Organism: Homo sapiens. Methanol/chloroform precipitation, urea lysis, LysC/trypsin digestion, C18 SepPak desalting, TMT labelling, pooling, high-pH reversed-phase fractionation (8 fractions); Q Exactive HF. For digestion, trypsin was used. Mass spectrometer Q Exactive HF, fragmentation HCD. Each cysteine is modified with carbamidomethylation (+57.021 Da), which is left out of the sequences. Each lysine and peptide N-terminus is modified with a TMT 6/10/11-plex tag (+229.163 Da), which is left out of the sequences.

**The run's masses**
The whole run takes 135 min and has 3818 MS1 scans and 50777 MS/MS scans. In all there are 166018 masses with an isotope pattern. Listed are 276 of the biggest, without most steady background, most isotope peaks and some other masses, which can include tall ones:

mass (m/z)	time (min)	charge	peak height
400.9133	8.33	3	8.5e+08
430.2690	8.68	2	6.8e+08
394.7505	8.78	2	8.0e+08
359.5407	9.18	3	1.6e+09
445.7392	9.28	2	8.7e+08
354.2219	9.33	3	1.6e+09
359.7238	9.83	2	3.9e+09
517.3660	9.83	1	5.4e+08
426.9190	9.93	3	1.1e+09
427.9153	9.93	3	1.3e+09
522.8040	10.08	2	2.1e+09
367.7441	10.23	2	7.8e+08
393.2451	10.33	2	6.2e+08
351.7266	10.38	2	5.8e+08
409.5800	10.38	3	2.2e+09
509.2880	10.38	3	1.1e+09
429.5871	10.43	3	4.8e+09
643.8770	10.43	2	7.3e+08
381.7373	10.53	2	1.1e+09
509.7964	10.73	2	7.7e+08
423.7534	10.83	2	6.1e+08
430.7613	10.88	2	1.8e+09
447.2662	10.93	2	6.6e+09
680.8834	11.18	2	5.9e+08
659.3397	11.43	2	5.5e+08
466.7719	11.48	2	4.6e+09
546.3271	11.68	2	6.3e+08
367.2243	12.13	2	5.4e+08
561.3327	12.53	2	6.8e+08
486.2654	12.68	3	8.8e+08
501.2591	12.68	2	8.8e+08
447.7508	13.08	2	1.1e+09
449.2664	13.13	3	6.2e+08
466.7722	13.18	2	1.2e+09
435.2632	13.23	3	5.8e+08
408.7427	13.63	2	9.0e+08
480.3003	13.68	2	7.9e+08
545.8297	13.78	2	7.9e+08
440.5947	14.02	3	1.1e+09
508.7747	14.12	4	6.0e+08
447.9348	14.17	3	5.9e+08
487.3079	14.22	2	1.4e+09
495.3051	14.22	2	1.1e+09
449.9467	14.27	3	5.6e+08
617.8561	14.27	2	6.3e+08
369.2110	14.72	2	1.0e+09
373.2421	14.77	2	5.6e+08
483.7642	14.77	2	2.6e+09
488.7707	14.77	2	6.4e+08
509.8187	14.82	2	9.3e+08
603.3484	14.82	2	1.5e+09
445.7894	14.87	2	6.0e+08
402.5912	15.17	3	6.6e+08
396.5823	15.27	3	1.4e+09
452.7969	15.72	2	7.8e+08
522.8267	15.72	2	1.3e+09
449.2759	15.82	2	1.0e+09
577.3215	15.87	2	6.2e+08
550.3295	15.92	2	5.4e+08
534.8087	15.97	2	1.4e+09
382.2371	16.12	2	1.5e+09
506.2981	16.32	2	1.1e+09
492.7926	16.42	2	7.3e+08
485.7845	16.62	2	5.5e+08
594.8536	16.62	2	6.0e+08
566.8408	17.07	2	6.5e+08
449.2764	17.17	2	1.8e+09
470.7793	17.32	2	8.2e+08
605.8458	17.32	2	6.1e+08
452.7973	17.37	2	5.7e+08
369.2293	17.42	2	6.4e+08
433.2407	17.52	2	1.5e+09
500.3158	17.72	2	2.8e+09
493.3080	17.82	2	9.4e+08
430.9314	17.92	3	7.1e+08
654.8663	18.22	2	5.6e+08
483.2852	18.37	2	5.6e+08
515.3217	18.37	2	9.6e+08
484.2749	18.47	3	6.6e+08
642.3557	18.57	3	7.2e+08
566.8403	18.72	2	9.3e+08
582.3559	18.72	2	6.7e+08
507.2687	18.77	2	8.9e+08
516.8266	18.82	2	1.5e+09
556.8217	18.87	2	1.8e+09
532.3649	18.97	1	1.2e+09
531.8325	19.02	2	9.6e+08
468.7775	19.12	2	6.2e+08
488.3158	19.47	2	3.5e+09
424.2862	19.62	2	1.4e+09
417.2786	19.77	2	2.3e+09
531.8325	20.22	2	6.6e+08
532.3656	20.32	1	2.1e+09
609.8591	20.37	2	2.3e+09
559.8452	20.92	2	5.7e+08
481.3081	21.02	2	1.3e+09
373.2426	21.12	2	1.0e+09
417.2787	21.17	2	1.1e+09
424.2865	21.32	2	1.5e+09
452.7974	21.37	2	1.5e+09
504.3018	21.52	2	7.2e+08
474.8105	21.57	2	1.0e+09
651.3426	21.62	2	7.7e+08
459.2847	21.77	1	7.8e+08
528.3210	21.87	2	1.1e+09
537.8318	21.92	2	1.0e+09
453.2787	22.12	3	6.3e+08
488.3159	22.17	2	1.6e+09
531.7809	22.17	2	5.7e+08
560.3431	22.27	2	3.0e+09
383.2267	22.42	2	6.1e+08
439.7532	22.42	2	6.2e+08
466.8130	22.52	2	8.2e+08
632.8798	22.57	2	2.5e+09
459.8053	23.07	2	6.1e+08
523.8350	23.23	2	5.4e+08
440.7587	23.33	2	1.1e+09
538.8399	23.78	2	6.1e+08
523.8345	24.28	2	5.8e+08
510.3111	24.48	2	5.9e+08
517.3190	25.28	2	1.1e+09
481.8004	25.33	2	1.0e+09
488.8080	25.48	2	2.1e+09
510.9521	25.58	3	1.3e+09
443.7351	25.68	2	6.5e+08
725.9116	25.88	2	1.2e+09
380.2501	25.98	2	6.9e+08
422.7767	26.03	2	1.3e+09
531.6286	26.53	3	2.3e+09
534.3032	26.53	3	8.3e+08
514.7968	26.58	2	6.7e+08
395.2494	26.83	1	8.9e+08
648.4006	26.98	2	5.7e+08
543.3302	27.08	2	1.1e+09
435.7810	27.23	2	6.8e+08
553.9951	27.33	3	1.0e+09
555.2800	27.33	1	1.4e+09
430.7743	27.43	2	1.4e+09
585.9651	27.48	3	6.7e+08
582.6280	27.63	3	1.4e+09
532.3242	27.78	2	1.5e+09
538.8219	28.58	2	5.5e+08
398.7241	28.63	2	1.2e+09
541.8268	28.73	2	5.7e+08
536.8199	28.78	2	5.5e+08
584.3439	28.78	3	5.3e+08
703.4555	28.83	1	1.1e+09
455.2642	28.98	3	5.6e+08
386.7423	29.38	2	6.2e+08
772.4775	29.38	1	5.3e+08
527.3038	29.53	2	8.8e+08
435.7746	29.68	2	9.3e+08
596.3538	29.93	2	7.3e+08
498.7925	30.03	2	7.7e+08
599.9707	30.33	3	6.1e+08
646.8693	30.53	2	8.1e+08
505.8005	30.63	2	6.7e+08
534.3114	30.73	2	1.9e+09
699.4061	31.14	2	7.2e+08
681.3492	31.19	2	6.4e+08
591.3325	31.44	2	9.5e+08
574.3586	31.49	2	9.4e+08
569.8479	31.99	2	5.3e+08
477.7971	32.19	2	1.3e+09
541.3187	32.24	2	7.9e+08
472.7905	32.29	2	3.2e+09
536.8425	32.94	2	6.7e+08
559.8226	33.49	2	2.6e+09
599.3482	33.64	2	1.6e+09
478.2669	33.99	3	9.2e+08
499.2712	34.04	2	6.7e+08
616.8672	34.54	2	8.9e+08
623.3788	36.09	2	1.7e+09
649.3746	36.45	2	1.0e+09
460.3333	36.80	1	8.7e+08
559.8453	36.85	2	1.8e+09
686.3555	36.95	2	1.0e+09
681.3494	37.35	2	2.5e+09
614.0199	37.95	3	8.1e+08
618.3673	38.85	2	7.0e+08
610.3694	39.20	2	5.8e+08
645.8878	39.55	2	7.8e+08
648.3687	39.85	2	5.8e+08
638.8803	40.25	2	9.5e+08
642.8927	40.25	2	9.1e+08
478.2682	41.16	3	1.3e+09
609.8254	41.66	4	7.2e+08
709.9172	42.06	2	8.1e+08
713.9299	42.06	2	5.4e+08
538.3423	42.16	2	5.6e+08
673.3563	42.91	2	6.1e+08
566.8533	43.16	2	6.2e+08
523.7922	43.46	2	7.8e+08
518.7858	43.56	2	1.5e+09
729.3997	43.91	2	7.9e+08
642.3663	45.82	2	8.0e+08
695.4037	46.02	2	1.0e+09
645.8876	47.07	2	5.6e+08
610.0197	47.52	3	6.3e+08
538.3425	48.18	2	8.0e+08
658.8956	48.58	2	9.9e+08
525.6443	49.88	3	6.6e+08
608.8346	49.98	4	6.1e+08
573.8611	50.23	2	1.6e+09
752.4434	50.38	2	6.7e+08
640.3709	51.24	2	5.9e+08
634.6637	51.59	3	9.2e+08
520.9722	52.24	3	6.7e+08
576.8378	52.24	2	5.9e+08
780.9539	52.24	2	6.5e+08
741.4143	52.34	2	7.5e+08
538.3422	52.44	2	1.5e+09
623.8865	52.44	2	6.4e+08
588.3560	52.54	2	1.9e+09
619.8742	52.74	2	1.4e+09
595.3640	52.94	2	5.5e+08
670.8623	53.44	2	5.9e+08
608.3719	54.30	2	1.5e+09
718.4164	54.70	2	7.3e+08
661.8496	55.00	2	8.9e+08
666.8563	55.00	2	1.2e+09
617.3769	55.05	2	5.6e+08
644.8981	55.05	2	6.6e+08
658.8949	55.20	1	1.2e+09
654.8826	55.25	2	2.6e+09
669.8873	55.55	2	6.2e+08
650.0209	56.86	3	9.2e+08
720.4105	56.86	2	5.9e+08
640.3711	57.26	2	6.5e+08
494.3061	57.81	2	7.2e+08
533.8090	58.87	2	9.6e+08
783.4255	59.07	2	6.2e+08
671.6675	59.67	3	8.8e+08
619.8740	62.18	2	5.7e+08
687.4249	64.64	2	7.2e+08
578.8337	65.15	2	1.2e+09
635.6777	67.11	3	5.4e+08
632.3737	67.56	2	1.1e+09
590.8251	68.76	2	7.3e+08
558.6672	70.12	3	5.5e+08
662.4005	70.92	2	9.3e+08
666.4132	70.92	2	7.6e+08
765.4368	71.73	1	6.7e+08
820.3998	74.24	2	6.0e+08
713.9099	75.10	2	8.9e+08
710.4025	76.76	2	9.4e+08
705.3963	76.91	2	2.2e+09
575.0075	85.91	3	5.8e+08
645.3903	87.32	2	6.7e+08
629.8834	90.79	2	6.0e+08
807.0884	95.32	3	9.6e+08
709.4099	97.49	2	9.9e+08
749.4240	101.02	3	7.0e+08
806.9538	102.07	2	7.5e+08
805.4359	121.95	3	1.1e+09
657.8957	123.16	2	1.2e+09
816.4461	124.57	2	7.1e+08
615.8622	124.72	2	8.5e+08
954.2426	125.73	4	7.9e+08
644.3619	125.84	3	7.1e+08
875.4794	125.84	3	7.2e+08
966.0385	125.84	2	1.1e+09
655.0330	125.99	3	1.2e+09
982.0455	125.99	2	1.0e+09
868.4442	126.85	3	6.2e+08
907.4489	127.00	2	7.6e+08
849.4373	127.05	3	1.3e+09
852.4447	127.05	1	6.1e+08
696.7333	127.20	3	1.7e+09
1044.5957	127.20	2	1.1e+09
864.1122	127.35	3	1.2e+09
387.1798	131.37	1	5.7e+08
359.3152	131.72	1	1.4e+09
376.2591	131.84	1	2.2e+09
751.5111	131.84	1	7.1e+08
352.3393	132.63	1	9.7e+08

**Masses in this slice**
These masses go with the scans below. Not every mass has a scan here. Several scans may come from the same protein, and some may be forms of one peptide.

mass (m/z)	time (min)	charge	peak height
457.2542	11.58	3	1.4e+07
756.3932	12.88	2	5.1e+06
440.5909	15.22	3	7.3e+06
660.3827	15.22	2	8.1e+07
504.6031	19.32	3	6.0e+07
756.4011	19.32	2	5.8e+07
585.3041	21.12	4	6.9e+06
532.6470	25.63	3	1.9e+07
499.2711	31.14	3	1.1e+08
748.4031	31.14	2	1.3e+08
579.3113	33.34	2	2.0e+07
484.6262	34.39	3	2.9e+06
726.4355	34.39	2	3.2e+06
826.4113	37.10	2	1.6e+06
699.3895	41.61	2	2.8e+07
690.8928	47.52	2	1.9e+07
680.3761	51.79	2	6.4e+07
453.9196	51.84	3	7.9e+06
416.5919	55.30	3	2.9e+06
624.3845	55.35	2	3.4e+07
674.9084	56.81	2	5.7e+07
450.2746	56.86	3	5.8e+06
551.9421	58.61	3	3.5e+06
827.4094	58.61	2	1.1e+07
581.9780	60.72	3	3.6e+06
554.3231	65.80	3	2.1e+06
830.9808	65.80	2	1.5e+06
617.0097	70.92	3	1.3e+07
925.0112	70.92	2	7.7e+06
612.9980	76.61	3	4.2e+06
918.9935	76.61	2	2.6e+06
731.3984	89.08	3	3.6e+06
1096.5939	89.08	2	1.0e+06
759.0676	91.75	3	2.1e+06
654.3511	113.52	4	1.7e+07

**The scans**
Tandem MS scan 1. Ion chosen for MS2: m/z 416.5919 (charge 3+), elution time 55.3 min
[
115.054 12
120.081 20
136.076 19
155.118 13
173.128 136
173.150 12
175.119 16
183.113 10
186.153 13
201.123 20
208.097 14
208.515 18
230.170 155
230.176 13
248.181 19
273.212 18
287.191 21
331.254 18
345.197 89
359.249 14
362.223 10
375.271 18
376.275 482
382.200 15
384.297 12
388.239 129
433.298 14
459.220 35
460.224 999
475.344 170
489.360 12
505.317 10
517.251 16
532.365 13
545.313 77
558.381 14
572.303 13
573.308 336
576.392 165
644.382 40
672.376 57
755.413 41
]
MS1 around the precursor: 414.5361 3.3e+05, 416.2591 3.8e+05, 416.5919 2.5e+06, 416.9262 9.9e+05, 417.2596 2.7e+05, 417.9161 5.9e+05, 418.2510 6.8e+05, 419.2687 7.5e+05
Peak assignments: 376.28 y_1 +K; 475.34 y_2 +V; 576.39 y_3 +T; 345.20 b_1 +D; 460.22 b_2 +D; 573.31 b_3 +L; 672.38 b_4 +V; 359.25 y_1-NH3; 558.38 y_3-H2O; 755.41 b_5-H2O; 545.31 a_3; 644.38 a_4; 173.13 internal-VT-CO; 183.11 internal-VT-H2O; 201.12 internal-VT; 230.17 intact tag
Hits: {"DDLVTVK": "99%"}
From: Dihydrolipoyllysine-residue succinyltransferase component of 2-oxoglutarate dehydrogenase complex, mitochondrial (DLST, P36957)

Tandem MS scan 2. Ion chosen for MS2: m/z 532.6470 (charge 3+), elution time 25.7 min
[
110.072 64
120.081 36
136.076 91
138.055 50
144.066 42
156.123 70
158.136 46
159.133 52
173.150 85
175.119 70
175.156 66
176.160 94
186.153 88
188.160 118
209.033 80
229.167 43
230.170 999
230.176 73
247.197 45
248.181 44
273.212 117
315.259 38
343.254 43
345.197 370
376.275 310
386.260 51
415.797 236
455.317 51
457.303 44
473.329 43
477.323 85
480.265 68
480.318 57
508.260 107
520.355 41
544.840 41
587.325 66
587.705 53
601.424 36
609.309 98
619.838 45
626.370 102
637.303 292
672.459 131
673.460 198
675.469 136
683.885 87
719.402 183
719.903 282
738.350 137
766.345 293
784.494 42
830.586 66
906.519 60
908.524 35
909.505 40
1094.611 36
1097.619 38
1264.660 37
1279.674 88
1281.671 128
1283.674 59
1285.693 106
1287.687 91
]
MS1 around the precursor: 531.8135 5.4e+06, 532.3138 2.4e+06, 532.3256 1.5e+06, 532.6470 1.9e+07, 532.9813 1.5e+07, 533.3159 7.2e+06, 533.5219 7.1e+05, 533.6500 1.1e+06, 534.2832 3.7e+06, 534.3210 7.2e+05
Peak assignments: 376.28 y_1 +K; 830.59 y_3 +PK; 415.80 y_3++; 480.32 y_4++ +E; 544.84 y_5++ +E; 626.37 y_6++ +Y; 345.20 b_1 +D; 508.26 b_2 +Y; 637.30 b_3 +E; 766.35 b_4 +E; 480.27 a_2; 609.31 a_3; 738.35 a_4; 136.08 imm. Y; 230.17 intact tag
Hits: {"DYEEPKK": "99%"}
From: Protein sel-1 homolog 1 (SEL1L, Q9UBV2)

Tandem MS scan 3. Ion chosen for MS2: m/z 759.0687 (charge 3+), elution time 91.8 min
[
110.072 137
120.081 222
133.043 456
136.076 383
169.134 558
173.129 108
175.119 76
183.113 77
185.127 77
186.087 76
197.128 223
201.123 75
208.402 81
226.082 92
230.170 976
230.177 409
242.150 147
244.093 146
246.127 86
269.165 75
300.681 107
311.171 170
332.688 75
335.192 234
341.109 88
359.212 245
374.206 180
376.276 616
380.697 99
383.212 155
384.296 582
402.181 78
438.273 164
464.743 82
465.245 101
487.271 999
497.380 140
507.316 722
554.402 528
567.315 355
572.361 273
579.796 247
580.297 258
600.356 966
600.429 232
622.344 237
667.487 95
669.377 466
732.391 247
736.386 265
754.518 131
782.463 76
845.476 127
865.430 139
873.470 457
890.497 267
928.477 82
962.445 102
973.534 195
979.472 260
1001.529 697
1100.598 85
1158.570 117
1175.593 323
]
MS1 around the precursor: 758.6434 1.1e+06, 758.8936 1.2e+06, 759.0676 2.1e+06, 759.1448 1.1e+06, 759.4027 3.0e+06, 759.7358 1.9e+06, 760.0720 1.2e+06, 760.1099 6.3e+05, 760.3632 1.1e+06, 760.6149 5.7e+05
Peak assignments: 376.28 y_1 +K; 507.32 y_2 +M; 622.34 y_3 +D; 736.39 y_4 +N; 865.43 y_5 +E; 979.47 y_6 +N; 1175.59 y_8 +PV; 359.21 b_1 +E; 487.27 b_2 +Q; 600.36 b_3 +I; 873.47 b_5 +CL; 1001.53 b_6 +Q; 1100.60 b_7 +V; 962.45 y_6-NH3; 1158.57 y_8-NH3; 572.36 a_3; 845.48 a_5; 973.53 a_6; 169.13 internal-VP-CO; 197.13 internal-VP; 226.08 internal-NE-H2O; 242.15 internal-QI; 244.09 internal-NE; 311.17 internal-PVN; 402.18 internal-QIC; 438.27 internal-LQVP; 133.04 imm. C(cam); 230.17 intact tag
Hits: {"EQICLQVPVNENDMK": "99%"}
From: 5-formyltetrahydrofolate cyclo-ligase (MTHFS, P49914)

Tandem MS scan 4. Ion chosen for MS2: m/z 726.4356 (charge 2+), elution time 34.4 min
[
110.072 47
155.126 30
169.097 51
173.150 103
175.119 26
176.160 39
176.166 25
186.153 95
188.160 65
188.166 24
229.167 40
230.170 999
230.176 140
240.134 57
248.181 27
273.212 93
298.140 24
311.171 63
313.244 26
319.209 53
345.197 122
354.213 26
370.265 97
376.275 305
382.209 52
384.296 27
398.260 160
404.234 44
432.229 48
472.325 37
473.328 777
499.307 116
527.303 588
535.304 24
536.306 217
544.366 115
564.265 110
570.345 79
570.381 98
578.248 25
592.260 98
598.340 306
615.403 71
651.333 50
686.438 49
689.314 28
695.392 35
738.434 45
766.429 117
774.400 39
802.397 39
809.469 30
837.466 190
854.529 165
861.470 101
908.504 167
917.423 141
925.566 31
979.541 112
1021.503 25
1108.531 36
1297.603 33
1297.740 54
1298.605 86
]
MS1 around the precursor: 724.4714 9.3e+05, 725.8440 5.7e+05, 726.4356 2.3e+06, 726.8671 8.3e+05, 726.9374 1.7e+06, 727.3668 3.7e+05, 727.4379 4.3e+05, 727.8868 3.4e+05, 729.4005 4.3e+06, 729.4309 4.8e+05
Peak assignments: 376.28 y_1 +K; 473.33 y_2 +P; 544.37 y_3 +A; 615.40 y_4 +A; 686.44 y_5 +A; 854.53 y_7 +PA; 925.57 y_8 +A; 398.26 b_2 +PA; 527.30 b_3 +E; 598.34 b_4 +A; 695.39 b_5 +P; 766.43 b_6 +A; 837.47 b_7 +A; 908.50 b_8 +A; 979.54 b_9 +A; 370.27 a_2; 499.31 a_3; 570.35 a_4; 738.43 a_6; 809.47 a_7; 169.10 internal-AP; 240.13 internal-APA; 298.14 internal-EAP; 311.17 internal-APAA; 382.21 internal-PAAAA; 230.17 intact tag
Hits: {"PAEAPAAAAPK": "99%"}
From: Dihydrolipoyllysine-residue succinyltransferase component of 2-oxoglutarate dehydrogenase complex, mitochondrial (DLST, P36957)

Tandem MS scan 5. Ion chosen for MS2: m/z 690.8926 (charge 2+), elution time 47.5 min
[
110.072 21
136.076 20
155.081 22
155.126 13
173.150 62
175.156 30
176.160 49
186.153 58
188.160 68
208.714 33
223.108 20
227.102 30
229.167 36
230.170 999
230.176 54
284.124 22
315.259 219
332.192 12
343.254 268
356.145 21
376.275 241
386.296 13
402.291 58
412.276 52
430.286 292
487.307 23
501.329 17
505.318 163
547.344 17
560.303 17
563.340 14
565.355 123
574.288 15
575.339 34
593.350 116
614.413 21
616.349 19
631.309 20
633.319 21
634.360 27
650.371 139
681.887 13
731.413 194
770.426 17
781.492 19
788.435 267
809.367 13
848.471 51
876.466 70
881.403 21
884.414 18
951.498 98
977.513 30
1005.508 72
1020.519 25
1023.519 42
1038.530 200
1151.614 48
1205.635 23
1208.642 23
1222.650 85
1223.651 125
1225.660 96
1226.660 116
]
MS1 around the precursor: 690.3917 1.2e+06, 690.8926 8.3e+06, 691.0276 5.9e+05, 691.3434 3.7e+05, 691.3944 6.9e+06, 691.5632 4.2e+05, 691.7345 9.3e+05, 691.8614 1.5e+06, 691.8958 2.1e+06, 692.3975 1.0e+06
Peak assignments: 376.28 y_1 +K; 505.32 y_2 +E; 634.36 y_3 +E; 731.41 y_4 +P; 788.44 y_5 +G; 951.50 y_6 +Y; 1038.53 y_7 +S; 343.25 b_1 +L; 430.29 b_2 +S; 593.35 b_3 +Y; 650.37 b_4 +G; 876.47 b_6 +PE; 1005.51 b_7 +E; 487.31 y_2-H2O; 616.35 y_3-H2O; 770.43 y_5-H2O; 1020.52 y_7-H2O; 412.28 b_2-H2O; 575.34 b_3-H2O; 315.26 a_1; 402.29 a_2; 565.36 a_3; 848.47 a_6; 977.51 a_7; 681.89 parent-H2O++; 155.08 internal-GP; 227.10 internal-PE; 284.12 internal-GPE; 356.15 internal-PEE; 136.08 imm. Y; 230.17 intact tag
Hits: {"LSYGPEEK": "99%"}
From: Alpha-aminoadipic semialdehyde synthase, mitochondrial (AASS, Q9UDR5)

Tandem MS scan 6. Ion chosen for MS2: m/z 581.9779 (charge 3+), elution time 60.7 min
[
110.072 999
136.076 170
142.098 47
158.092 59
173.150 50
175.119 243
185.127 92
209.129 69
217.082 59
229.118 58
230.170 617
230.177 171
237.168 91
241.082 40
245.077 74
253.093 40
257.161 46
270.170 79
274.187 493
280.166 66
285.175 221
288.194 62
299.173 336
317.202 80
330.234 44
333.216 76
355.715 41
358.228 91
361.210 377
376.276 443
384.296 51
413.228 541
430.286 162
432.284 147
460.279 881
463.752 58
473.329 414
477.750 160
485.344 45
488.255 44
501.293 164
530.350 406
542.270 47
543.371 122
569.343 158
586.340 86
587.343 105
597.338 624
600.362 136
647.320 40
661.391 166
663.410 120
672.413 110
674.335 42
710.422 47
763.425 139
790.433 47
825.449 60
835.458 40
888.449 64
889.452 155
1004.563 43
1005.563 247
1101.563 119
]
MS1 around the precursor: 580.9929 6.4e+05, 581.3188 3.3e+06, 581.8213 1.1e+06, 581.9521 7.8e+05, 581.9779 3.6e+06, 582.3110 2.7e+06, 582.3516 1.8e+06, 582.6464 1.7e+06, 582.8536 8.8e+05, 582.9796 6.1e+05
Peak assignments: 376.28 y_1 +K; 473.33 y_2 +P; 237.17 y_2++; 530.35 y_3 +G; 661.39 y_4 +M; 790.43 y_5 +E; 361.21 b_1 +M; 460.28 b_2 +V; 597.34 b_3 +H; 299.17 b_3++; 710.42 b_4 +I; 355.72 b_4++; 825.45 b_5 +D; 413.23 b_5++; 477.75 b_6++ +E; 542.27 b_7++ +E; 333.22 a_1; 432.28 a_2; 569.34 a_3; 217.08 internal-DE-CO; 229.12 internal-ID; 245.08 internal-DE; 110.07 imm. H; 230.17 intact tag
Hits: {"MVHIDEEMGPK": "99%"}
From: Activity-dependent neuroprotector homeobox protein (ADNP, Q9H2P0)

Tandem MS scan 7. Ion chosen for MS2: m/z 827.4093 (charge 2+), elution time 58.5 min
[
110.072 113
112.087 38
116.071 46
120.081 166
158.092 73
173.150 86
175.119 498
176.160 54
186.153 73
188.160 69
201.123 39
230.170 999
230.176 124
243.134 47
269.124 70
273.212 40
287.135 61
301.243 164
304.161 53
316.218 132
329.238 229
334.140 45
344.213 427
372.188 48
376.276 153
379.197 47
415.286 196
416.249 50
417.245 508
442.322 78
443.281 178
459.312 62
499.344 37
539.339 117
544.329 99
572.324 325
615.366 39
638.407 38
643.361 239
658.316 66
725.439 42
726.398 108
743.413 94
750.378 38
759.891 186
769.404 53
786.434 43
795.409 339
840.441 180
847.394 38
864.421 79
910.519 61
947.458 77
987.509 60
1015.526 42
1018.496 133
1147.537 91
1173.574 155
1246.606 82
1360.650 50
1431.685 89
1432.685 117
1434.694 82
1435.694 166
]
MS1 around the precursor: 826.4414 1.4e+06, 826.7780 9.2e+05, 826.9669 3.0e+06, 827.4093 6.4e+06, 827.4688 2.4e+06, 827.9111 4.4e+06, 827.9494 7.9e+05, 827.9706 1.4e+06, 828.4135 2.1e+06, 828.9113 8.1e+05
Peak assignments: 175.12 y_1 +R; 304.16 y_2 +E; 417.25 y_3 +I; 750.38 y_6 +FAD; 864.42 y_7 +N; 344.21 b_1 +N; 443.28 b_2 +V; 572.32 b_3 +E; 643.36 b_4 +A; 158.09 y_1-NH3; 287.14 y_2-NH3; 847.39 y_7-NH3; 947.46 y_8-CH4SO; 1018.50 y_9-CH4SO; 1147.54 y_10-CH4SO; 1246.61 y_11-CH4SO; 726.40 b_5-CH4SO; 840.44 b_6-CH4SO; 987.51 b_7-CH4SO; 1173.57 b_9-CH4SO; 316.22 a_1; 415.29 a_2; 544.33 a_3; 615.37 a_4; 795.41 parent-CH4SO++; 334.14 internal-FAD; 112.09 imm. R-NH3; 120.08 imm. F; 230.17 intact tag
Hits: {"NVEAM(ox)NFADIER": "99%"}
From: Dihydrolipoyllysine-residue succinyltransferase component of 2-oxoglutarate dehydrogenase complex, mitochondrial (DLST, P36957)
Looks chimeric with: VIGEDGQSVYK [z=2] - 376.28 y_1; 442.32 b_2; 499.34 b_3; 539.34 y_2; 638.41 y_3; 725.44 y_4; 743.41 b_5; 910.52 y_6; 1015.53 b_8

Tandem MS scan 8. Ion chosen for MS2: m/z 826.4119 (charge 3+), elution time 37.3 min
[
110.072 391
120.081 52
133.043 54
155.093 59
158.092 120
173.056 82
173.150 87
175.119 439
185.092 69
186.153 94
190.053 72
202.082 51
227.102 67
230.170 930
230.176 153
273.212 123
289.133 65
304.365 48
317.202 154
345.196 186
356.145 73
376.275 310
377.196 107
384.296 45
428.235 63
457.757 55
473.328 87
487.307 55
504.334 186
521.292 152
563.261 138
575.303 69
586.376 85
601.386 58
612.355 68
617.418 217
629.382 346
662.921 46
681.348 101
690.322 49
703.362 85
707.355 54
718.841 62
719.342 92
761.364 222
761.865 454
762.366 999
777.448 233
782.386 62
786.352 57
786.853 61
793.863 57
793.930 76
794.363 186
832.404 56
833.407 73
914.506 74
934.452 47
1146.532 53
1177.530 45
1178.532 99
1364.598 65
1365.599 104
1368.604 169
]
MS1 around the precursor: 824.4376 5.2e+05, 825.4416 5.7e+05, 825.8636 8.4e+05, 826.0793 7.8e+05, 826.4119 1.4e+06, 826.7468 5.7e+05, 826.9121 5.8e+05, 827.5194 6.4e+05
Peak assignments: none
Hits: unknown

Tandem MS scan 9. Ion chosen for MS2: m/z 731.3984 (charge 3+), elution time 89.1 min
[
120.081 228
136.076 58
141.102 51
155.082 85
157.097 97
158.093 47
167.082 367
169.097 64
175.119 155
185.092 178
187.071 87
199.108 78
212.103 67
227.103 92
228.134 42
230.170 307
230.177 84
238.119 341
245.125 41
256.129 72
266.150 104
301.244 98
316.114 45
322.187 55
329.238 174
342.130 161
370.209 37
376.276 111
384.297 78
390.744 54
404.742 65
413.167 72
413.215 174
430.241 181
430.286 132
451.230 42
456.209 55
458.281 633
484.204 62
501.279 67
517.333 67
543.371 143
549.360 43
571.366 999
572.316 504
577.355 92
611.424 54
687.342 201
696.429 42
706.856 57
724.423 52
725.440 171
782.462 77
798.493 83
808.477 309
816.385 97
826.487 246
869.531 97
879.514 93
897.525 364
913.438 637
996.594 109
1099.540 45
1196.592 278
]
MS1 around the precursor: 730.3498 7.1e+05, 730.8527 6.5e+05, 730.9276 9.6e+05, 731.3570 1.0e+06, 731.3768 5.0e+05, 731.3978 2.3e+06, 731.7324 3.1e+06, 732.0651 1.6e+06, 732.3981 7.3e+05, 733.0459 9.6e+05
Peak assignments: 175.12 y_1 +R; 430.24 y_4 +PAS; 501.28 y_5 +A; 572.32 y_6 +A; 687.34 y_7 +D; 816.39 y_8 +E; 913.44 y_9 +P; 1099.54 y_11 +SV; 1196.59 y_12 +P; 329.24 b_1 +V; 458.28 b_2 +E; 571.37 b_3 +L; 725.44 b_5 +PG; 826.49 b_6 +T; 897.53 b_7 +A; 996.59 b_8 +V; 158.09 y_1-NH3; 245.13 y_2-NH3; 413.22 y_4-NH3; 808.48 b_6-H2O; 879.51 b_7-H2O; 301.24 a_1; 430.29 a_2; 543.37 a_3; 798.49 a_6; 869.53 a_7; 141.10 internal-AP-CO; 155.08 internal-PG; 157.10 internal-PS-CO; 167.08 internal-PS-H2O; 169.10 internal-AP; 185.09 internal-PS; 187.07 internal-DA; 199.11 internal-PE-CO; 227.10 internal-PE; 238.12 internal-PGT-H2O; 256.13 internal-PGT; 316.11 internal-EDA; 342.13 internal-PED; 413.17 internal-PEDA; 484.20 internal-PEDAA; 230.17 intact tag
Hits: {"VELPGTAVPSVPEDAAPASR": "99%"}
From: Solute carrier family 12 member 2 (SLC12A2, P55011)

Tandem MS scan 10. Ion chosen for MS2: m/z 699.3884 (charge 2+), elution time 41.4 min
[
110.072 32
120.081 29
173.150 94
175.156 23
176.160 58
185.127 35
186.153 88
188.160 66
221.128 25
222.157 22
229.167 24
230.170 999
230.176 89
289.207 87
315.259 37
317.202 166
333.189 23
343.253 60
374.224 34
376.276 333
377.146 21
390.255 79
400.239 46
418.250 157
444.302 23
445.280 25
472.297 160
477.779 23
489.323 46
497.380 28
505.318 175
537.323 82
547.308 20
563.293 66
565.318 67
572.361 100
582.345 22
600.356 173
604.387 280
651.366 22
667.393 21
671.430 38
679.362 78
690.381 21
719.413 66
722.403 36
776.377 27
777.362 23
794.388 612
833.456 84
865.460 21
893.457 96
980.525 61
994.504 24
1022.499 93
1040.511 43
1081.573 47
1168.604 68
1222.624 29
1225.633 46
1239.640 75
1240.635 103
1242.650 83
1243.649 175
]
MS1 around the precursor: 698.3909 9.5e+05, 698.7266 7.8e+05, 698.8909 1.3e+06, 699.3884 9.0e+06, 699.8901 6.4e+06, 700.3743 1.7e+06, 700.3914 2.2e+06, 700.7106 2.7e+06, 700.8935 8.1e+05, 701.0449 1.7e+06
Peak assignments: 376.28 y_1 +K; 505.32 y_2 +E; 604.39 y_3 +V; 719.41 y_4 +D; 833.46 y_5 +N; 980.53 y_6 +F; 1081.57 y_7 +T; 317.20 b_1 +S; 418.25 b_2 +T; 565.32 b_3 +F; 679.36 b_4 +N; 794.39 b_5 +D; 893.46 b_6 +V; 1022.50 b_7 +E; 400.24 b_2-H2O; 547.31 b_3-H2O; 776.38 b_5-H2O; 777.36 b_5-NH3; 289.21 a_1; 390.26 a_2; 537.32 a_3; 651.37 a_4; 865.46 a_6; 994.50 a_7; 690.38 parent-H2O++; 377.15 internal-FND; 120.08 imm. F; 230.17 intact tag
Hits: {"STFNDVEK": "99%"}
From: Activity-dependent neuroprotector homeobox protein (ADNP, Q9H2P0)

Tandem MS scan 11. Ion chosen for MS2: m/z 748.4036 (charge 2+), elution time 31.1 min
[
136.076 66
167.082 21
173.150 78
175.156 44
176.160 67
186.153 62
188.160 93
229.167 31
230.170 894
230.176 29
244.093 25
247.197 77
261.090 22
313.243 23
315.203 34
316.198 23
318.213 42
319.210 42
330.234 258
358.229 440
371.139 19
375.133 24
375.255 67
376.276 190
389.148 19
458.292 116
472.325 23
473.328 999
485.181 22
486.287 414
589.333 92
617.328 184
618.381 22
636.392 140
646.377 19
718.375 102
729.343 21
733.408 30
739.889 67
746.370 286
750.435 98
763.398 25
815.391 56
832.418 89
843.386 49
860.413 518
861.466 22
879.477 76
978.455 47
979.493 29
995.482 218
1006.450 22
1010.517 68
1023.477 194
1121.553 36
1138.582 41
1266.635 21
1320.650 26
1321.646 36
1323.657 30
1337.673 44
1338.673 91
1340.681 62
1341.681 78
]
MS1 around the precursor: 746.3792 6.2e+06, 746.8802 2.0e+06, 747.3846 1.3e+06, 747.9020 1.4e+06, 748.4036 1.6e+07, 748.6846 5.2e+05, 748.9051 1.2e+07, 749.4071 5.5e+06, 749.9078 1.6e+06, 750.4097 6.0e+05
Peak assignments: 376.28 y_1 +K; 473.33 y_2 +P; 636.39 y_3 +Y; 750.44 y_4 +N; 879.48 y_5 +E; 1010.52 y_6 +M; 1138.58 y_7 +Q; 358.23 b_1 +Q; 486.29 b_2 +Q; 617.33 b_3 +M; 746.37 b_4 +E; 860.41 b_5 +N; 1023.48 b_6 +Y; 618.38 y_3-H2O; 733.41 y_4-NH3; 861.47 y_5-H2O; 1121.55 y_7-NH3; 729.34 b_4-NH3; 843.39 b_5-NH3; 1006.45 b_6-NH3; 330.23 a_1; 458.29 a_2; 589.33 a_3; 718.38 a_4; 832.42 a_5; 995.48 a_6; 739.89 parent-NH3++; 244.09 internal-EN; 261.09 internal-ME; 371.14 internal-QME-H2O; 375.13 internal-MEN; 389.15 internal-QME; 136.08 imm. Y; 230.17 intact tag
Hits: {"QQMENYPK": "99%"}
From: CD63 antigen (CD63, P08962)

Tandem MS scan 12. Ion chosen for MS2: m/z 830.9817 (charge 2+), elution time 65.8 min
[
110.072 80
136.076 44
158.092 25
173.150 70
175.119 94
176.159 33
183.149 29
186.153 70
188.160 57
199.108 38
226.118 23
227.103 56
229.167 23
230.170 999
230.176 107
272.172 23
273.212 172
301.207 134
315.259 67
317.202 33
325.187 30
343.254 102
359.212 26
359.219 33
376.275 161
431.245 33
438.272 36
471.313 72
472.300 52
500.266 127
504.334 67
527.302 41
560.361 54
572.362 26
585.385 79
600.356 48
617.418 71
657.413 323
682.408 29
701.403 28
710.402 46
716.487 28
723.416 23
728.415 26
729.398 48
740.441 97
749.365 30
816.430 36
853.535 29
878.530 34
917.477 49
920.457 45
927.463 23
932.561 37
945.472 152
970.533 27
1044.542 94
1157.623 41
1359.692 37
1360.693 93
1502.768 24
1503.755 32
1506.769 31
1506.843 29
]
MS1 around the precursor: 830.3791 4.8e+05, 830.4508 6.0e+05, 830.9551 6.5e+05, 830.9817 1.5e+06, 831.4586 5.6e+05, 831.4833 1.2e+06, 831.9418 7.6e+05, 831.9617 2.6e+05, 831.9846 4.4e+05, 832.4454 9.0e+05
Peak assignments: 376.28 y_1 +K; 504.33 y_2 +Q; 617.42 y_3 +L; 716.49 y_4 +V; 932.56 y_6 +SE; 343.25 b_1 +L; 471.31 b_2 +Q; 600.36 b_3 +E; 729.40 b_4 +E; 816.43 b_5 +S; 945.47 b_6 +E; 1044.54 b_7 +V; 1157.62 b_8 +L; 927.46 b_6-H2O; 315.26 a_1; 572.36 a_3; 701.40 a_4; 917.48 a_6; 230.17 intact tag
Hits: {"LQEESEVLQK": "99%"}
From: Queuine tRNA-ribosyltransferase accessory subunit 2 (QTRT2, Q9H974)

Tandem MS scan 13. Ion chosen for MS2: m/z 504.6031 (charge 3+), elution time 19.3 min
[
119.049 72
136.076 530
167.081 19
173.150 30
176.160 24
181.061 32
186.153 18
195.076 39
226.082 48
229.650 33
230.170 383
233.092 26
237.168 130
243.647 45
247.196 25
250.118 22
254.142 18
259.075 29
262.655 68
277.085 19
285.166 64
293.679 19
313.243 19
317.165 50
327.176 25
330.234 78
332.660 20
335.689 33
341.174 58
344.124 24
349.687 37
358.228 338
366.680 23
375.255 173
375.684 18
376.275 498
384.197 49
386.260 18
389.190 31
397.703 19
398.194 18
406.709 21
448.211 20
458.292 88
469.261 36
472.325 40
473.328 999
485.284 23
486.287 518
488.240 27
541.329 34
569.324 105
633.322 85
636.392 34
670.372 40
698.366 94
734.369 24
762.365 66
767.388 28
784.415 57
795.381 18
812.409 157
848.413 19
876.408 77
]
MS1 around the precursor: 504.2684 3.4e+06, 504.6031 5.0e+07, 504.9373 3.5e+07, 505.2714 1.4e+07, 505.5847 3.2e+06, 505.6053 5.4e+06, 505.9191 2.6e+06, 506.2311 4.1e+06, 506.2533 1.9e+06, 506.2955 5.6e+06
Against scan 11, this peptide measures about 15.99 Da heavier. The peaks in common include scan 11's b_1, b_2, y_1, y_2 and y_3. Moved by the same mass: scan 11's b_3 to 633.32, b_4 to 762.37, b_5 to 876.41.
Peak assignments: 376.28 y_1 +K; 473.33 y_2 +P; 237.17 y_2++; 636.39 y_3 +Y; 358.23 b_1 +Q; 486.29 b_2 +Q; 633.32 b_3 +M(ox); 762.37 b_4 +E; 876.41 b_5 +N; 469.26 b_2-NH3; 569.32 b_3-CH4SO; 698.37 b_4-CH4SO; 812.41 b_5-CH4SO; 330.23 a_1; 458.29 a_2; 734.37 a_4; 848.41 a_5; 259.08 internal-M(ox)E-H2O; 277.09 internal-M(ox)E; 136.08 imm. Y; 230.17 intact tag
Hits: {"QQM(ox)ENYPK": "99%"}
From: CD63 antigen (CD63, P08962)

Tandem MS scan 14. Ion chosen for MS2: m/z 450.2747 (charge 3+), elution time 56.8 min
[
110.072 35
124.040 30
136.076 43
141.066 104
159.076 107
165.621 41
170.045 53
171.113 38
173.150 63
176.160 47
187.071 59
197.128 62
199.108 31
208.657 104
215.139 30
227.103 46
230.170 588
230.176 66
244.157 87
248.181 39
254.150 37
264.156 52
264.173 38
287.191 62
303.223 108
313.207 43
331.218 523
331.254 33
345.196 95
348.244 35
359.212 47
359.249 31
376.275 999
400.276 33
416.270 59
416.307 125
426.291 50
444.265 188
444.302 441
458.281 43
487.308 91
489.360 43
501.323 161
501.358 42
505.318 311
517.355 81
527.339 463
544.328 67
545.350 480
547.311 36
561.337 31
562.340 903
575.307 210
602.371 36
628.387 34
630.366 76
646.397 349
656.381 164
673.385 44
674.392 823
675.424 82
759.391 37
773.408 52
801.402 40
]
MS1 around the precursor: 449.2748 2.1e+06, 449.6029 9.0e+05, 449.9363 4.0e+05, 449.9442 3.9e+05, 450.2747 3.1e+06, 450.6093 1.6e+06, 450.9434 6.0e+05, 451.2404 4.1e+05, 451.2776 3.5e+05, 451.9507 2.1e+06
Peak assignments: 376.28 y_1 +K; 505.32 y_2 +E; 562.34 y_3 +G; 675.42 y_4 +L; 331.22 b_1 +T; 444.30 b_2 +I; 545.35 b_3 +T; 674.39 b_4 +E; 359.25 y_1-NH3; 487.31 y_2-H2O; 244.16 y_2-H2O++; 544.33 y_3-H2O; 426.29 b_2-H2O; 527.34 b_3-H2O; 656.38 b_4-H2O; 303.22 a_1; 416.31 a_2; 517.36 a_3; 646.40 a_4; 159.08 internal-GE-CO; 171.11 internal-LG; 187.07 internal-GE; 197.13 internal-IT-H2O; 215.14 internal-IT; 230.17 intact tag
Hits: {"TITELGEK": "99%"}
From: Dihydrolipoyllysine-residue succinyltransferase component of 2-oxoglutarate dehydrogenase complex, mitochondrial (DLST, P36957)

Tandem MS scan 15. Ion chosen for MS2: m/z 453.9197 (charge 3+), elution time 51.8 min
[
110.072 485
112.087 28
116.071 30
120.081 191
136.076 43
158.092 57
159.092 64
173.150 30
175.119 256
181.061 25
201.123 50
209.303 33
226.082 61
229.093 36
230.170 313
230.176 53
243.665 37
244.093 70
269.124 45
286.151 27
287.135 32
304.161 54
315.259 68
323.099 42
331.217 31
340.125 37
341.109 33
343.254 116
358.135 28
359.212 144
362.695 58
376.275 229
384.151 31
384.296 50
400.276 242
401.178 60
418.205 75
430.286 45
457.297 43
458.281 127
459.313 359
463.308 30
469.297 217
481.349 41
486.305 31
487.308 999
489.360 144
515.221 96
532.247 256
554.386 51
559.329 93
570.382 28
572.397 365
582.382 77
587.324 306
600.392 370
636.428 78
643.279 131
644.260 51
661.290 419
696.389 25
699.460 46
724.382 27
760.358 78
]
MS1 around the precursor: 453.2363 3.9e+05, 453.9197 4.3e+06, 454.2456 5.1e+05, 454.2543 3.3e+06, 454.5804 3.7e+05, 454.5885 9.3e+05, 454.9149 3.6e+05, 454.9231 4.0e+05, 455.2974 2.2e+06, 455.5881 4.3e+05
Peak assignments: 175.12 y_1 +R; 304.16 y_2 +E; 418.21 y_3 +N; 532.25 y_4 +N; 661.29 y_5 +E; 760.36 y_6 +V; 343.25 b_1 +L; 400.28 b_2 +G; 487.31 b_3 +S; 600.39 b_4 +L; 699.46 b_5 +V; 158.09 y_1-NH3; 286.15 y_2-H2O; 287.14 y_2-NH3; 401.18 y_3-NH3; 515.22 y_4-NH3; 643.28 y_5-H2O; 644.26 y_5-NH3; 469.30 b_3-H2O; 582.38 b_4-H2O; 315.26 a_1; 459.31 a_3; 572.40 a_4; 201.12 internal-SL; 226.08 internal-EN-H2O; 229.09 internal-NN; 244.09 internal-EN; 340.13 internal-ENN-H2O; 358.14 internal-ENN; 112.09 imm. R-NH3; 230.17 intact tag
Hits: {"LGSLVENNER": "99%"}
From: Eukaryotic translation initiation factor 3 subunit C-like protein (EIF3CL, B5ME19) (or a close relative)

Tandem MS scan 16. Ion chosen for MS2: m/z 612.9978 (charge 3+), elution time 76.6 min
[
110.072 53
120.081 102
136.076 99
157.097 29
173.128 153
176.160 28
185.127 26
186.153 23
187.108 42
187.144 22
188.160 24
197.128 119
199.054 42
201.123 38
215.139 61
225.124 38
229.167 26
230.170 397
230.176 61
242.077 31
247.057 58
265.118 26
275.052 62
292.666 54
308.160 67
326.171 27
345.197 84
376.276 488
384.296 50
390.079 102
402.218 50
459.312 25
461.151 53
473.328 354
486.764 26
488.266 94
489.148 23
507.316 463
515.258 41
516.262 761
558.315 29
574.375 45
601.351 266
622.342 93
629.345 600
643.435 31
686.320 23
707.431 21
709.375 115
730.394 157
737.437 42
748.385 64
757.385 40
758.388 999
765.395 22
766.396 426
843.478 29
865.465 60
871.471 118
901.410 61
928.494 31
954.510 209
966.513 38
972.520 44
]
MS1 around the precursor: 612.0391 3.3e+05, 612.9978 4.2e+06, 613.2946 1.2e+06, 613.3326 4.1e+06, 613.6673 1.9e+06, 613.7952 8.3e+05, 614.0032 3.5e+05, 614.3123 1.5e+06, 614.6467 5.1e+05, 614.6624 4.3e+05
Peak assignments: 376.28 y_1 +K; 507.32 y_2 +M; 622.34 y_3 +D; 709.38 y_4 +S; 766.40 y_5 +G; 865.47 y_6 +V; 966.51 y_7 +T; 345.20 b_1 +D; 402.22 b_2 +G; 516.26 b_3 +N; 629.35 b_4 +I; 758.39 b_5 +E; 871.47 b_6 +I; 972.52 b_7 +T; 748.39 y_5-H2O; 954.51 b_7-H2O; 488.27 a_3; 601.35 a_4; 730.39 a_5; 843.48 a_6; 157.10 internal-VG; 173.13 internal-TV-CO; 187.14 internal-IT-CO; 197.13 internal-IT-H2O; 201.12 internal-TV; 215.14 internal-IT; 230.17 intact tag
Hits: {"DGNIEITVGSDMK": "99%"}
From: Alpha-aminoadipic semialdehyde synthase, mitochondrial (AASS, Q9UDR5)

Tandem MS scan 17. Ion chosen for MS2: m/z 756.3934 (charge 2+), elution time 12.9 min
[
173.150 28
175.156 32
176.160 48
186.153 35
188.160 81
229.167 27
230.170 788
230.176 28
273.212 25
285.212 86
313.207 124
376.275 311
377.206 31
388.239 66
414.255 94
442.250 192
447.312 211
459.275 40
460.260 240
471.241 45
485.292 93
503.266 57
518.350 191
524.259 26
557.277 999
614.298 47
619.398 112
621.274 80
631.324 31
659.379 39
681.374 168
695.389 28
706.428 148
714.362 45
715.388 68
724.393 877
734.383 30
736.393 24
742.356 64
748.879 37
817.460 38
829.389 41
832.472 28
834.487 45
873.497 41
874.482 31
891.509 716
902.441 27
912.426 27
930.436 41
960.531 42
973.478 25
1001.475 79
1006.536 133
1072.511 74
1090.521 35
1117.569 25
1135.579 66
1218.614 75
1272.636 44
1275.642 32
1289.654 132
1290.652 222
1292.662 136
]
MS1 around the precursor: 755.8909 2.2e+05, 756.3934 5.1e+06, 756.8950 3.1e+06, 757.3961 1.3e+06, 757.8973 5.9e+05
Peak assignments: 376.28 y_1 +K; 447.31 y_2 +A; 518.35 y_3 +A; 619.40 y_4 +T; 706.43 y_5 +S; 834.49 y_6 +Q; 891.51 y_7 +G; 1006.54 y_8 +N(deam); 1135.58 y_9 +E; 377.21 b_1 +M(ox); 621.27 b_3 +EN(deam); 817.46 y_6-NH3; 873.50 y_7-H2O; 874.48 y_7-NH3; 1117.57 y_9-H2O; 442.25 b_2-CH4SO; 557.28 b_3-CH4SO; 614.30 b_4-CH4SO; 742.36 b_5-CH4SO; 829.39 b_6-CH4SO; 930.44 b_7-CH4SO; 1001.48 b_8-CH4SO; 1072.51 b_9-CH4SO; 724.39 parent-CH4SO++; 230.17 intact tag
Hits: {"M(ox)EN(deam)GQSTAAK": "99%"}
From: Poly(U)-binding-splicing factor PUF60 (PUF60, Q9UHX1)

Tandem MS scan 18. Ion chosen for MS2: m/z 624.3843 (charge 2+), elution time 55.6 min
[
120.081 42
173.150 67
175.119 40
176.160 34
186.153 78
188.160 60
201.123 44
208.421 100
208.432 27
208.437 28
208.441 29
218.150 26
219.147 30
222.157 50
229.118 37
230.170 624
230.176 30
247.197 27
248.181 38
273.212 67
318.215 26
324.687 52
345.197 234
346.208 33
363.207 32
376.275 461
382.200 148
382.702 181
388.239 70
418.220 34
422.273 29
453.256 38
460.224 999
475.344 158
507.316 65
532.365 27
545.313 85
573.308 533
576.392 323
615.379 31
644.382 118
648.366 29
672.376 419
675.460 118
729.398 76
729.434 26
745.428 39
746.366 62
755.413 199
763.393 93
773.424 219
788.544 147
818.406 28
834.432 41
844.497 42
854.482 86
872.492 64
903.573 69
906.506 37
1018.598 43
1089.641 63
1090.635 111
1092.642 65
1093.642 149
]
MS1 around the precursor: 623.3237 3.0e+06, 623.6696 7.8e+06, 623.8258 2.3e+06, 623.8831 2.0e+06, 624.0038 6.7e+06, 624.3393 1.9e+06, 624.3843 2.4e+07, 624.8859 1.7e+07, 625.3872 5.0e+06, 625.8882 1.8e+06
Same neutral mass as scan 1, at another charge and at about the same time. The peaks in common include scan 1's b_1, b_2, b_3, b_4, y_1, y_2 and y_3.
Peak assignments: 376.28 y_1 +K; 475.34 y_2 +V; 576.39 y_3 +T; 675.46 y_4 +V; 788.54 y_5 +L; 903.57 y_6 +D; 345.20 b_1 +D; 460.22 b_2 +D; 573.31 b_3 +L; 672.38 b_4 +V; 773.42 b_5 +T; 872.49 b_6 +V; 755.41 b_5-H2O; 854.48 b_6-H2O; 545.31 a_3; 644.38 a_4; 745.43 a_5; 844.50 a_6; 615.38 parent-H2O++; 201.12 internal-VT; 229.12 internal-DL; 230.17 intact tag
Hits: {"DDLVTVK": "99%"}
From: Dihydrolipoyllysine-residue succinyltransferase component of 2-oxoglutarate dehydrogenase complex, mitochondrial (DLST, P36957)

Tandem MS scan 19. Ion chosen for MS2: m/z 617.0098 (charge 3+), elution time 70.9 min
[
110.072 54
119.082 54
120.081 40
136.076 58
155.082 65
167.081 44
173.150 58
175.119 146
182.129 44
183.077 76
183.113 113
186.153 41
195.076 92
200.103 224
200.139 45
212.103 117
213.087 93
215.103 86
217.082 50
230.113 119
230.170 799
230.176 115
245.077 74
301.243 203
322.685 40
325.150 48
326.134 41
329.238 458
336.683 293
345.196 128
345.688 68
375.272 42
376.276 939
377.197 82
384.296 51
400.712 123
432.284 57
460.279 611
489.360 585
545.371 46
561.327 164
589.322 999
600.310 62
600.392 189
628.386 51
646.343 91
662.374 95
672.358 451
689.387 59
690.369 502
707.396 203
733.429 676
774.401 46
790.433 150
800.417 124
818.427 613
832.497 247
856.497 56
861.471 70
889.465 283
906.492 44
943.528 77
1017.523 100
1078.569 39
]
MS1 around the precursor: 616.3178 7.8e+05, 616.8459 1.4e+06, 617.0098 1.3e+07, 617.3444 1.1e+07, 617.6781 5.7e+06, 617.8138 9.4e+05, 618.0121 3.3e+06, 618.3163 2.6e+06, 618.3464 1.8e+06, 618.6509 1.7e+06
Peak assignments: 376.28 y_1 +K; 489.36 y_2 +L; 733.43 y_4 +DE; 832.50 y_5 +V; 329.24 b_1 +V; 460.28 b_2 +M; 589.32 b_3 +E; 690.37 b_4 +T; 818.43 b_5 +Q; 889.47 b_6 +A; 1017.52 b_7 +Q; 600.39 y_3-H2O; 943.53 y_6-NH3; 672.36 b_4-H2O; 800.42 b_5-H2O; 301.24 a_1; 432.28 a_2; 561.33 a_3; 662.37 a_4; 790.43 a_5; 861.47 a_6; 200.10 internal-QA; 212.10 internal-TQ-H2O; 215.10 internal-VD; 217.08 internal-DE-CO; 230.11 internal-TQ; 245.08 internal-DE; 230.17 intact tag
Hits: {"VMETQAQVDELK": "99%"}
From: Vesicle-associated membrane protein 7 (VAMP7, P51809)

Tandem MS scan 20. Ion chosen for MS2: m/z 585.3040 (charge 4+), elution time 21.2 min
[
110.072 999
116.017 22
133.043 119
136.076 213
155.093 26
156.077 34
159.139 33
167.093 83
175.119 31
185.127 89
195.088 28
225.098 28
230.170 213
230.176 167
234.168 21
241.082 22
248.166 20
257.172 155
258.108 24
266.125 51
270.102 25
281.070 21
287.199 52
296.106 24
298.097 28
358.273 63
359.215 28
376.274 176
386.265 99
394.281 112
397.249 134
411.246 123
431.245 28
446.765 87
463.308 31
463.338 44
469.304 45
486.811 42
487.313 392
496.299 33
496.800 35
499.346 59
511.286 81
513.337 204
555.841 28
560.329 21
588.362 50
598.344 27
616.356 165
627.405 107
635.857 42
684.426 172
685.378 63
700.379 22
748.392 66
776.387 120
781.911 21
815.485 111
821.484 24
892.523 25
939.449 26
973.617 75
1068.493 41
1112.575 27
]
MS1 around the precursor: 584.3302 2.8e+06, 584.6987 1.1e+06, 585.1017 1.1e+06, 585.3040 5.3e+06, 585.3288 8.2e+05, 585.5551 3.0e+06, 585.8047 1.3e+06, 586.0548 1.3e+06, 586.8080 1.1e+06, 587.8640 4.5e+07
Peak assignments: none
Hits: not identified

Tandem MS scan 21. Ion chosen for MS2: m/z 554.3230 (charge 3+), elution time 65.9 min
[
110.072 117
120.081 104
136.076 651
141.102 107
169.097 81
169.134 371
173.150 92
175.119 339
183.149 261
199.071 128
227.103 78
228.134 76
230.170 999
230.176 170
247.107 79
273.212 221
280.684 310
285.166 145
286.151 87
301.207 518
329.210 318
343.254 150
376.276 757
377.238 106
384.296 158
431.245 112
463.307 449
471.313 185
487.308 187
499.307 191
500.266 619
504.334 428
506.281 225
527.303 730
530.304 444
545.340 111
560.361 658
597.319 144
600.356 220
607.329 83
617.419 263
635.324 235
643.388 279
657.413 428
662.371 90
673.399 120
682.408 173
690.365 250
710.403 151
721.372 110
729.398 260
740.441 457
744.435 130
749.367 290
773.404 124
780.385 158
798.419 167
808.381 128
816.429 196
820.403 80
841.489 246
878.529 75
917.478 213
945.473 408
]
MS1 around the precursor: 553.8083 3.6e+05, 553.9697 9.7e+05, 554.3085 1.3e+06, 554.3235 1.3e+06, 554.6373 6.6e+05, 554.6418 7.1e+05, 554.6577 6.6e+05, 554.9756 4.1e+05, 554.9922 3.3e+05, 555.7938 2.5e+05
The same neutral mass as scan 12, at another charge and at about the same time. Recurring here: scan 12's b_2, b_3, b_4, b_5, b_6, y_1, y_2 and y_3.
Peak assignments: 376.28 y_1 +K; 504.33 y_2 +Q; 617.42 y_3 +L; 343.25 b_1 +L; 471.31 b_2 +Q; 600.36 b_3 +E; 729.40 b_4 +E; 816.43 b_5 +S; 945.47 b_6 +E; 487.31 y_2-NH3; 798.42 b_5-H2O; 917.48 a_6; 230.17 intact tag
Hits: {"LQEESEVLQK": "99%"}
From: Queuine tRNA-ribosyltransferase accessory subunit 2 (QTRT2, Q9H974)

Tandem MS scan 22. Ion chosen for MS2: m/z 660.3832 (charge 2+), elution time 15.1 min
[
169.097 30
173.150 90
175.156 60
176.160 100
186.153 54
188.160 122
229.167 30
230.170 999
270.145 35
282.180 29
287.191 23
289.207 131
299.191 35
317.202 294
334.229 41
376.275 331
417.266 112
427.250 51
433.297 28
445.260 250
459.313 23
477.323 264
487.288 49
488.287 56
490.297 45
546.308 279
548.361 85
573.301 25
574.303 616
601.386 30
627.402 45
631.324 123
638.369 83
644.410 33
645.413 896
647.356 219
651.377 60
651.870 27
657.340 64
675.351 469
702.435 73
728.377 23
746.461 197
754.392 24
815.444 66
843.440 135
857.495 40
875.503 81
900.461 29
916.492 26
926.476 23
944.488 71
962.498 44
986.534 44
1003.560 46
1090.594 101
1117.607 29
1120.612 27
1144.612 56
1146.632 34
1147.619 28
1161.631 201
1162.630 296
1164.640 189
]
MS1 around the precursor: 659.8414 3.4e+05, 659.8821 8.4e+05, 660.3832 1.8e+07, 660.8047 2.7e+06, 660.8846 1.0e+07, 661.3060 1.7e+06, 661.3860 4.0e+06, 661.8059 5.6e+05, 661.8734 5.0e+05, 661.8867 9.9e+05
Peak assignments: 376.28 y_1 +K; 477.32 y_2 +T; 548.36 y_3 +A; 645.41 y_4 +P; 746.46 y_5 +T; 875.50 y_6 +E; 1003.56 y_7 +Q; 317.20 b_1 +S; 445.26 b_2 +Q; 574.30 b_3 +E; 675.35 b_4 +T; 843.44 b_6 +PA; 944.49 b_7 +T; 459.31 y_2-H2O; 627.40 y_4-H2O; 857.50 y_6-H2O; 986.53 y_7-NH3; 427.25 b_2-H2O; 657.34 b_4-H2O; 754.39 b_5-H2O; 926.48 b_7-H2O; 289.21 a_1; 417.27 a_2; 546.31 a_3; 647.36 a_4; 815.44 a_6; 916.49 a_7; 651.38 parent-H2O++; 651.87 parent-NH3++; 169.10 internal-PA; 270.15 internal-TPA; 230.17 intact tag
Hits: {"SQETPATK": "99%"}
From: U1 small nuclear ribonucleoprotein A (SNRPA, P09012)

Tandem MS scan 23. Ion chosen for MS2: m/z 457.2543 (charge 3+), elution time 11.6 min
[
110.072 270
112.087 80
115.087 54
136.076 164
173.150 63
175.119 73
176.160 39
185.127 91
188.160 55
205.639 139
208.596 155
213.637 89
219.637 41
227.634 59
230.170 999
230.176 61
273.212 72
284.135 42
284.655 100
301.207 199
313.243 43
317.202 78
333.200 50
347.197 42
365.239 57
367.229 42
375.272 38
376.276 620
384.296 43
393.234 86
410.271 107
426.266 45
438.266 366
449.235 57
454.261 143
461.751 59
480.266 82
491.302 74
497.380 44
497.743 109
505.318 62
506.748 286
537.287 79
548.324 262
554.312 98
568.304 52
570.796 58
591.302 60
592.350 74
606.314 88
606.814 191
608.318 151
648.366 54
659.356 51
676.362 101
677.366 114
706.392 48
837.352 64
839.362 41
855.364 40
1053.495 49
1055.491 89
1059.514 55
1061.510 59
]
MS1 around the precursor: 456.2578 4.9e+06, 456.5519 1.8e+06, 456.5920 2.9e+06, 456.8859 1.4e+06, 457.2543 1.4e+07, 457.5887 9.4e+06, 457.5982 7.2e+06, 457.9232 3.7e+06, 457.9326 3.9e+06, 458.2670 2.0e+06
Peak assignments: 376.28 y_1 +K; 491.30 y_2 +D; 548.32 y_3 +G; 677.37 y_4 +E; 393.23 b_1 +Y; 480.27 b_2 +S; 537.29 b_3 +G; 347.20 b_4++ +R; 497.74 b_7++ +EGD; 659.36 y_4-H2O; 676.36 b_4-NH3; 365.24 a_1; 112.09 imm. R-NH3; 136.08 imm. Y; 230.17 intact tag
Hits: {"YSGREGDK": "99%"}
From: Protein S100-A6 (S100A6, P06703) (or a close relative)

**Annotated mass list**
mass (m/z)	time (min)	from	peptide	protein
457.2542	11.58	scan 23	YSGREGDK	S100A6 (or a close relative)
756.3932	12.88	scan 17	M(ox)EN(deam)GQSTAAK	PUF60
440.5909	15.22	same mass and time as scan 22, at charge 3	SQETPATK	SNRPA
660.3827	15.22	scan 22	SQETPATK	SNRPA
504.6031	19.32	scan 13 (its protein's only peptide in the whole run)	QQM(ox)ENYPK	CD63 (rests on one peptide)
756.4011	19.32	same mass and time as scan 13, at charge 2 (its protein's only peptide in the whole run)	QQM(ox)ENYPK	CD63 (rests on one peptide)
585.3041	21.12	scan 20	not assigned	-
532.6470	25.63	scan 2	DYEEPKK	SEL1L
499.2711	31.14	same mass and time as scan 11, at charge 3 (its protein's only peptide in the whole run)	QQMENYPK	CD63 (rests on one peptide)
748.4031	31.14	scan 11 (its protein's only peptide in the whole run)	QQMENYPK	CD63 (rests on one peptide)
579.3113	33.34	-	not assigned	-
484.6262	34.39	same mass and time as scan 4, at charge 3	PAEAPAAAAPK	DLST
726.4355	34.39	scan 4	PAEAPAAAAPK	DLST
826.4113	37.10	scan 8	not assigned	-
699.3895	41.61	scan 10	STFNDVEK	ADNP
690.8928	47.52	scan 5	LSYGPEEK	AASS
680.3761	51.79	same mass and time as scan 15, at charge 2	LGSLVENNER	EIF3CL (or a close relative)
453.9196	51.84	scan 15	LGSLVENNER	EIF3CL (or a close relative)
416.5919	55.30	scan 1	DDLVTVK	DLST
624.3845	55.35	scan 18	DDLVTVK	DLST
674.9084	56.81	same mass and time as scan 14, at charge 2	TITELGEK	DLST
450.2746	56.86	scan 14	TITELGEK	DLST
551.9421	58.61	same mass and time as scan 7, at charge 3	NVEAM(ox)NFADIER	DLST
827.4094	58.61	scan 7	NVEAM(ox)NFADIER	DLST
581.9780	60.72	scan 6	MVHIDEEMGPK	ADNP
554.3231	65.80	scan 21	LQEESEVLQK	QTRT2
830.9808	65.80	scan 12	LQEESEVLQK	QTRT2
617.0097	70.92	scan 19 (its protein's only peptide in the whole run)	VMETQAQVDELK	VAMP7 (rests on one peptide)
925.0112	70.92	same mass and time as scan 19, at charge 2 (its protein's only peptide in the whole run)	VMETQAQVDELK	VAMP7 (rests on one peptide)
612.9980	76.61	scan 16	DGNIEITVGSDMK	AASS
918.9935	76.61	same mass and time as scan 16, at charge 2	DGNIEITVGSDMK	AASS
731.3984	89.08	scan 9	VELPGTAVPSVPEDAAPASR	SLC12A2
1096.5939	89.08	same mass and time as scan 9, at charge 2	VELPGTAVPSVPEDAAPASR	SLC12A2
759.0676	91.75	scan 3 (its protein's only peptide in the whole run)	EQICLQVPVNENDMK	MTHFS (rests on one peptide)
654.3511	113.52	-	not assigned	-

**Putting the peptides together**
- Scans 1, 4, 7, 14 and 18: 4 peptides of Dihydrolipoyllysine-residue succinyltransferase component of 2-oxoglutarate dehydrogenase complex, mitochondrial (DLST, P36957). These scans cover residues 68-74, 155-165 and 334-353 of its 453 residues.
- Scans 5 and 16: 2 peptides of Alpha-aminoadipic semialdehyde synthase, mitochondrial (AASS, Q9UDR5). These scans cover residues 502-514 and 826-833 of its 926 residues.
- Scans 6 and 10: 2 peptides of Activity-dependent neuroprotector homeobox protein (ADNP, Q9H2P0). These scans cover residues 519-526 and 533-543 of its 1102 residues.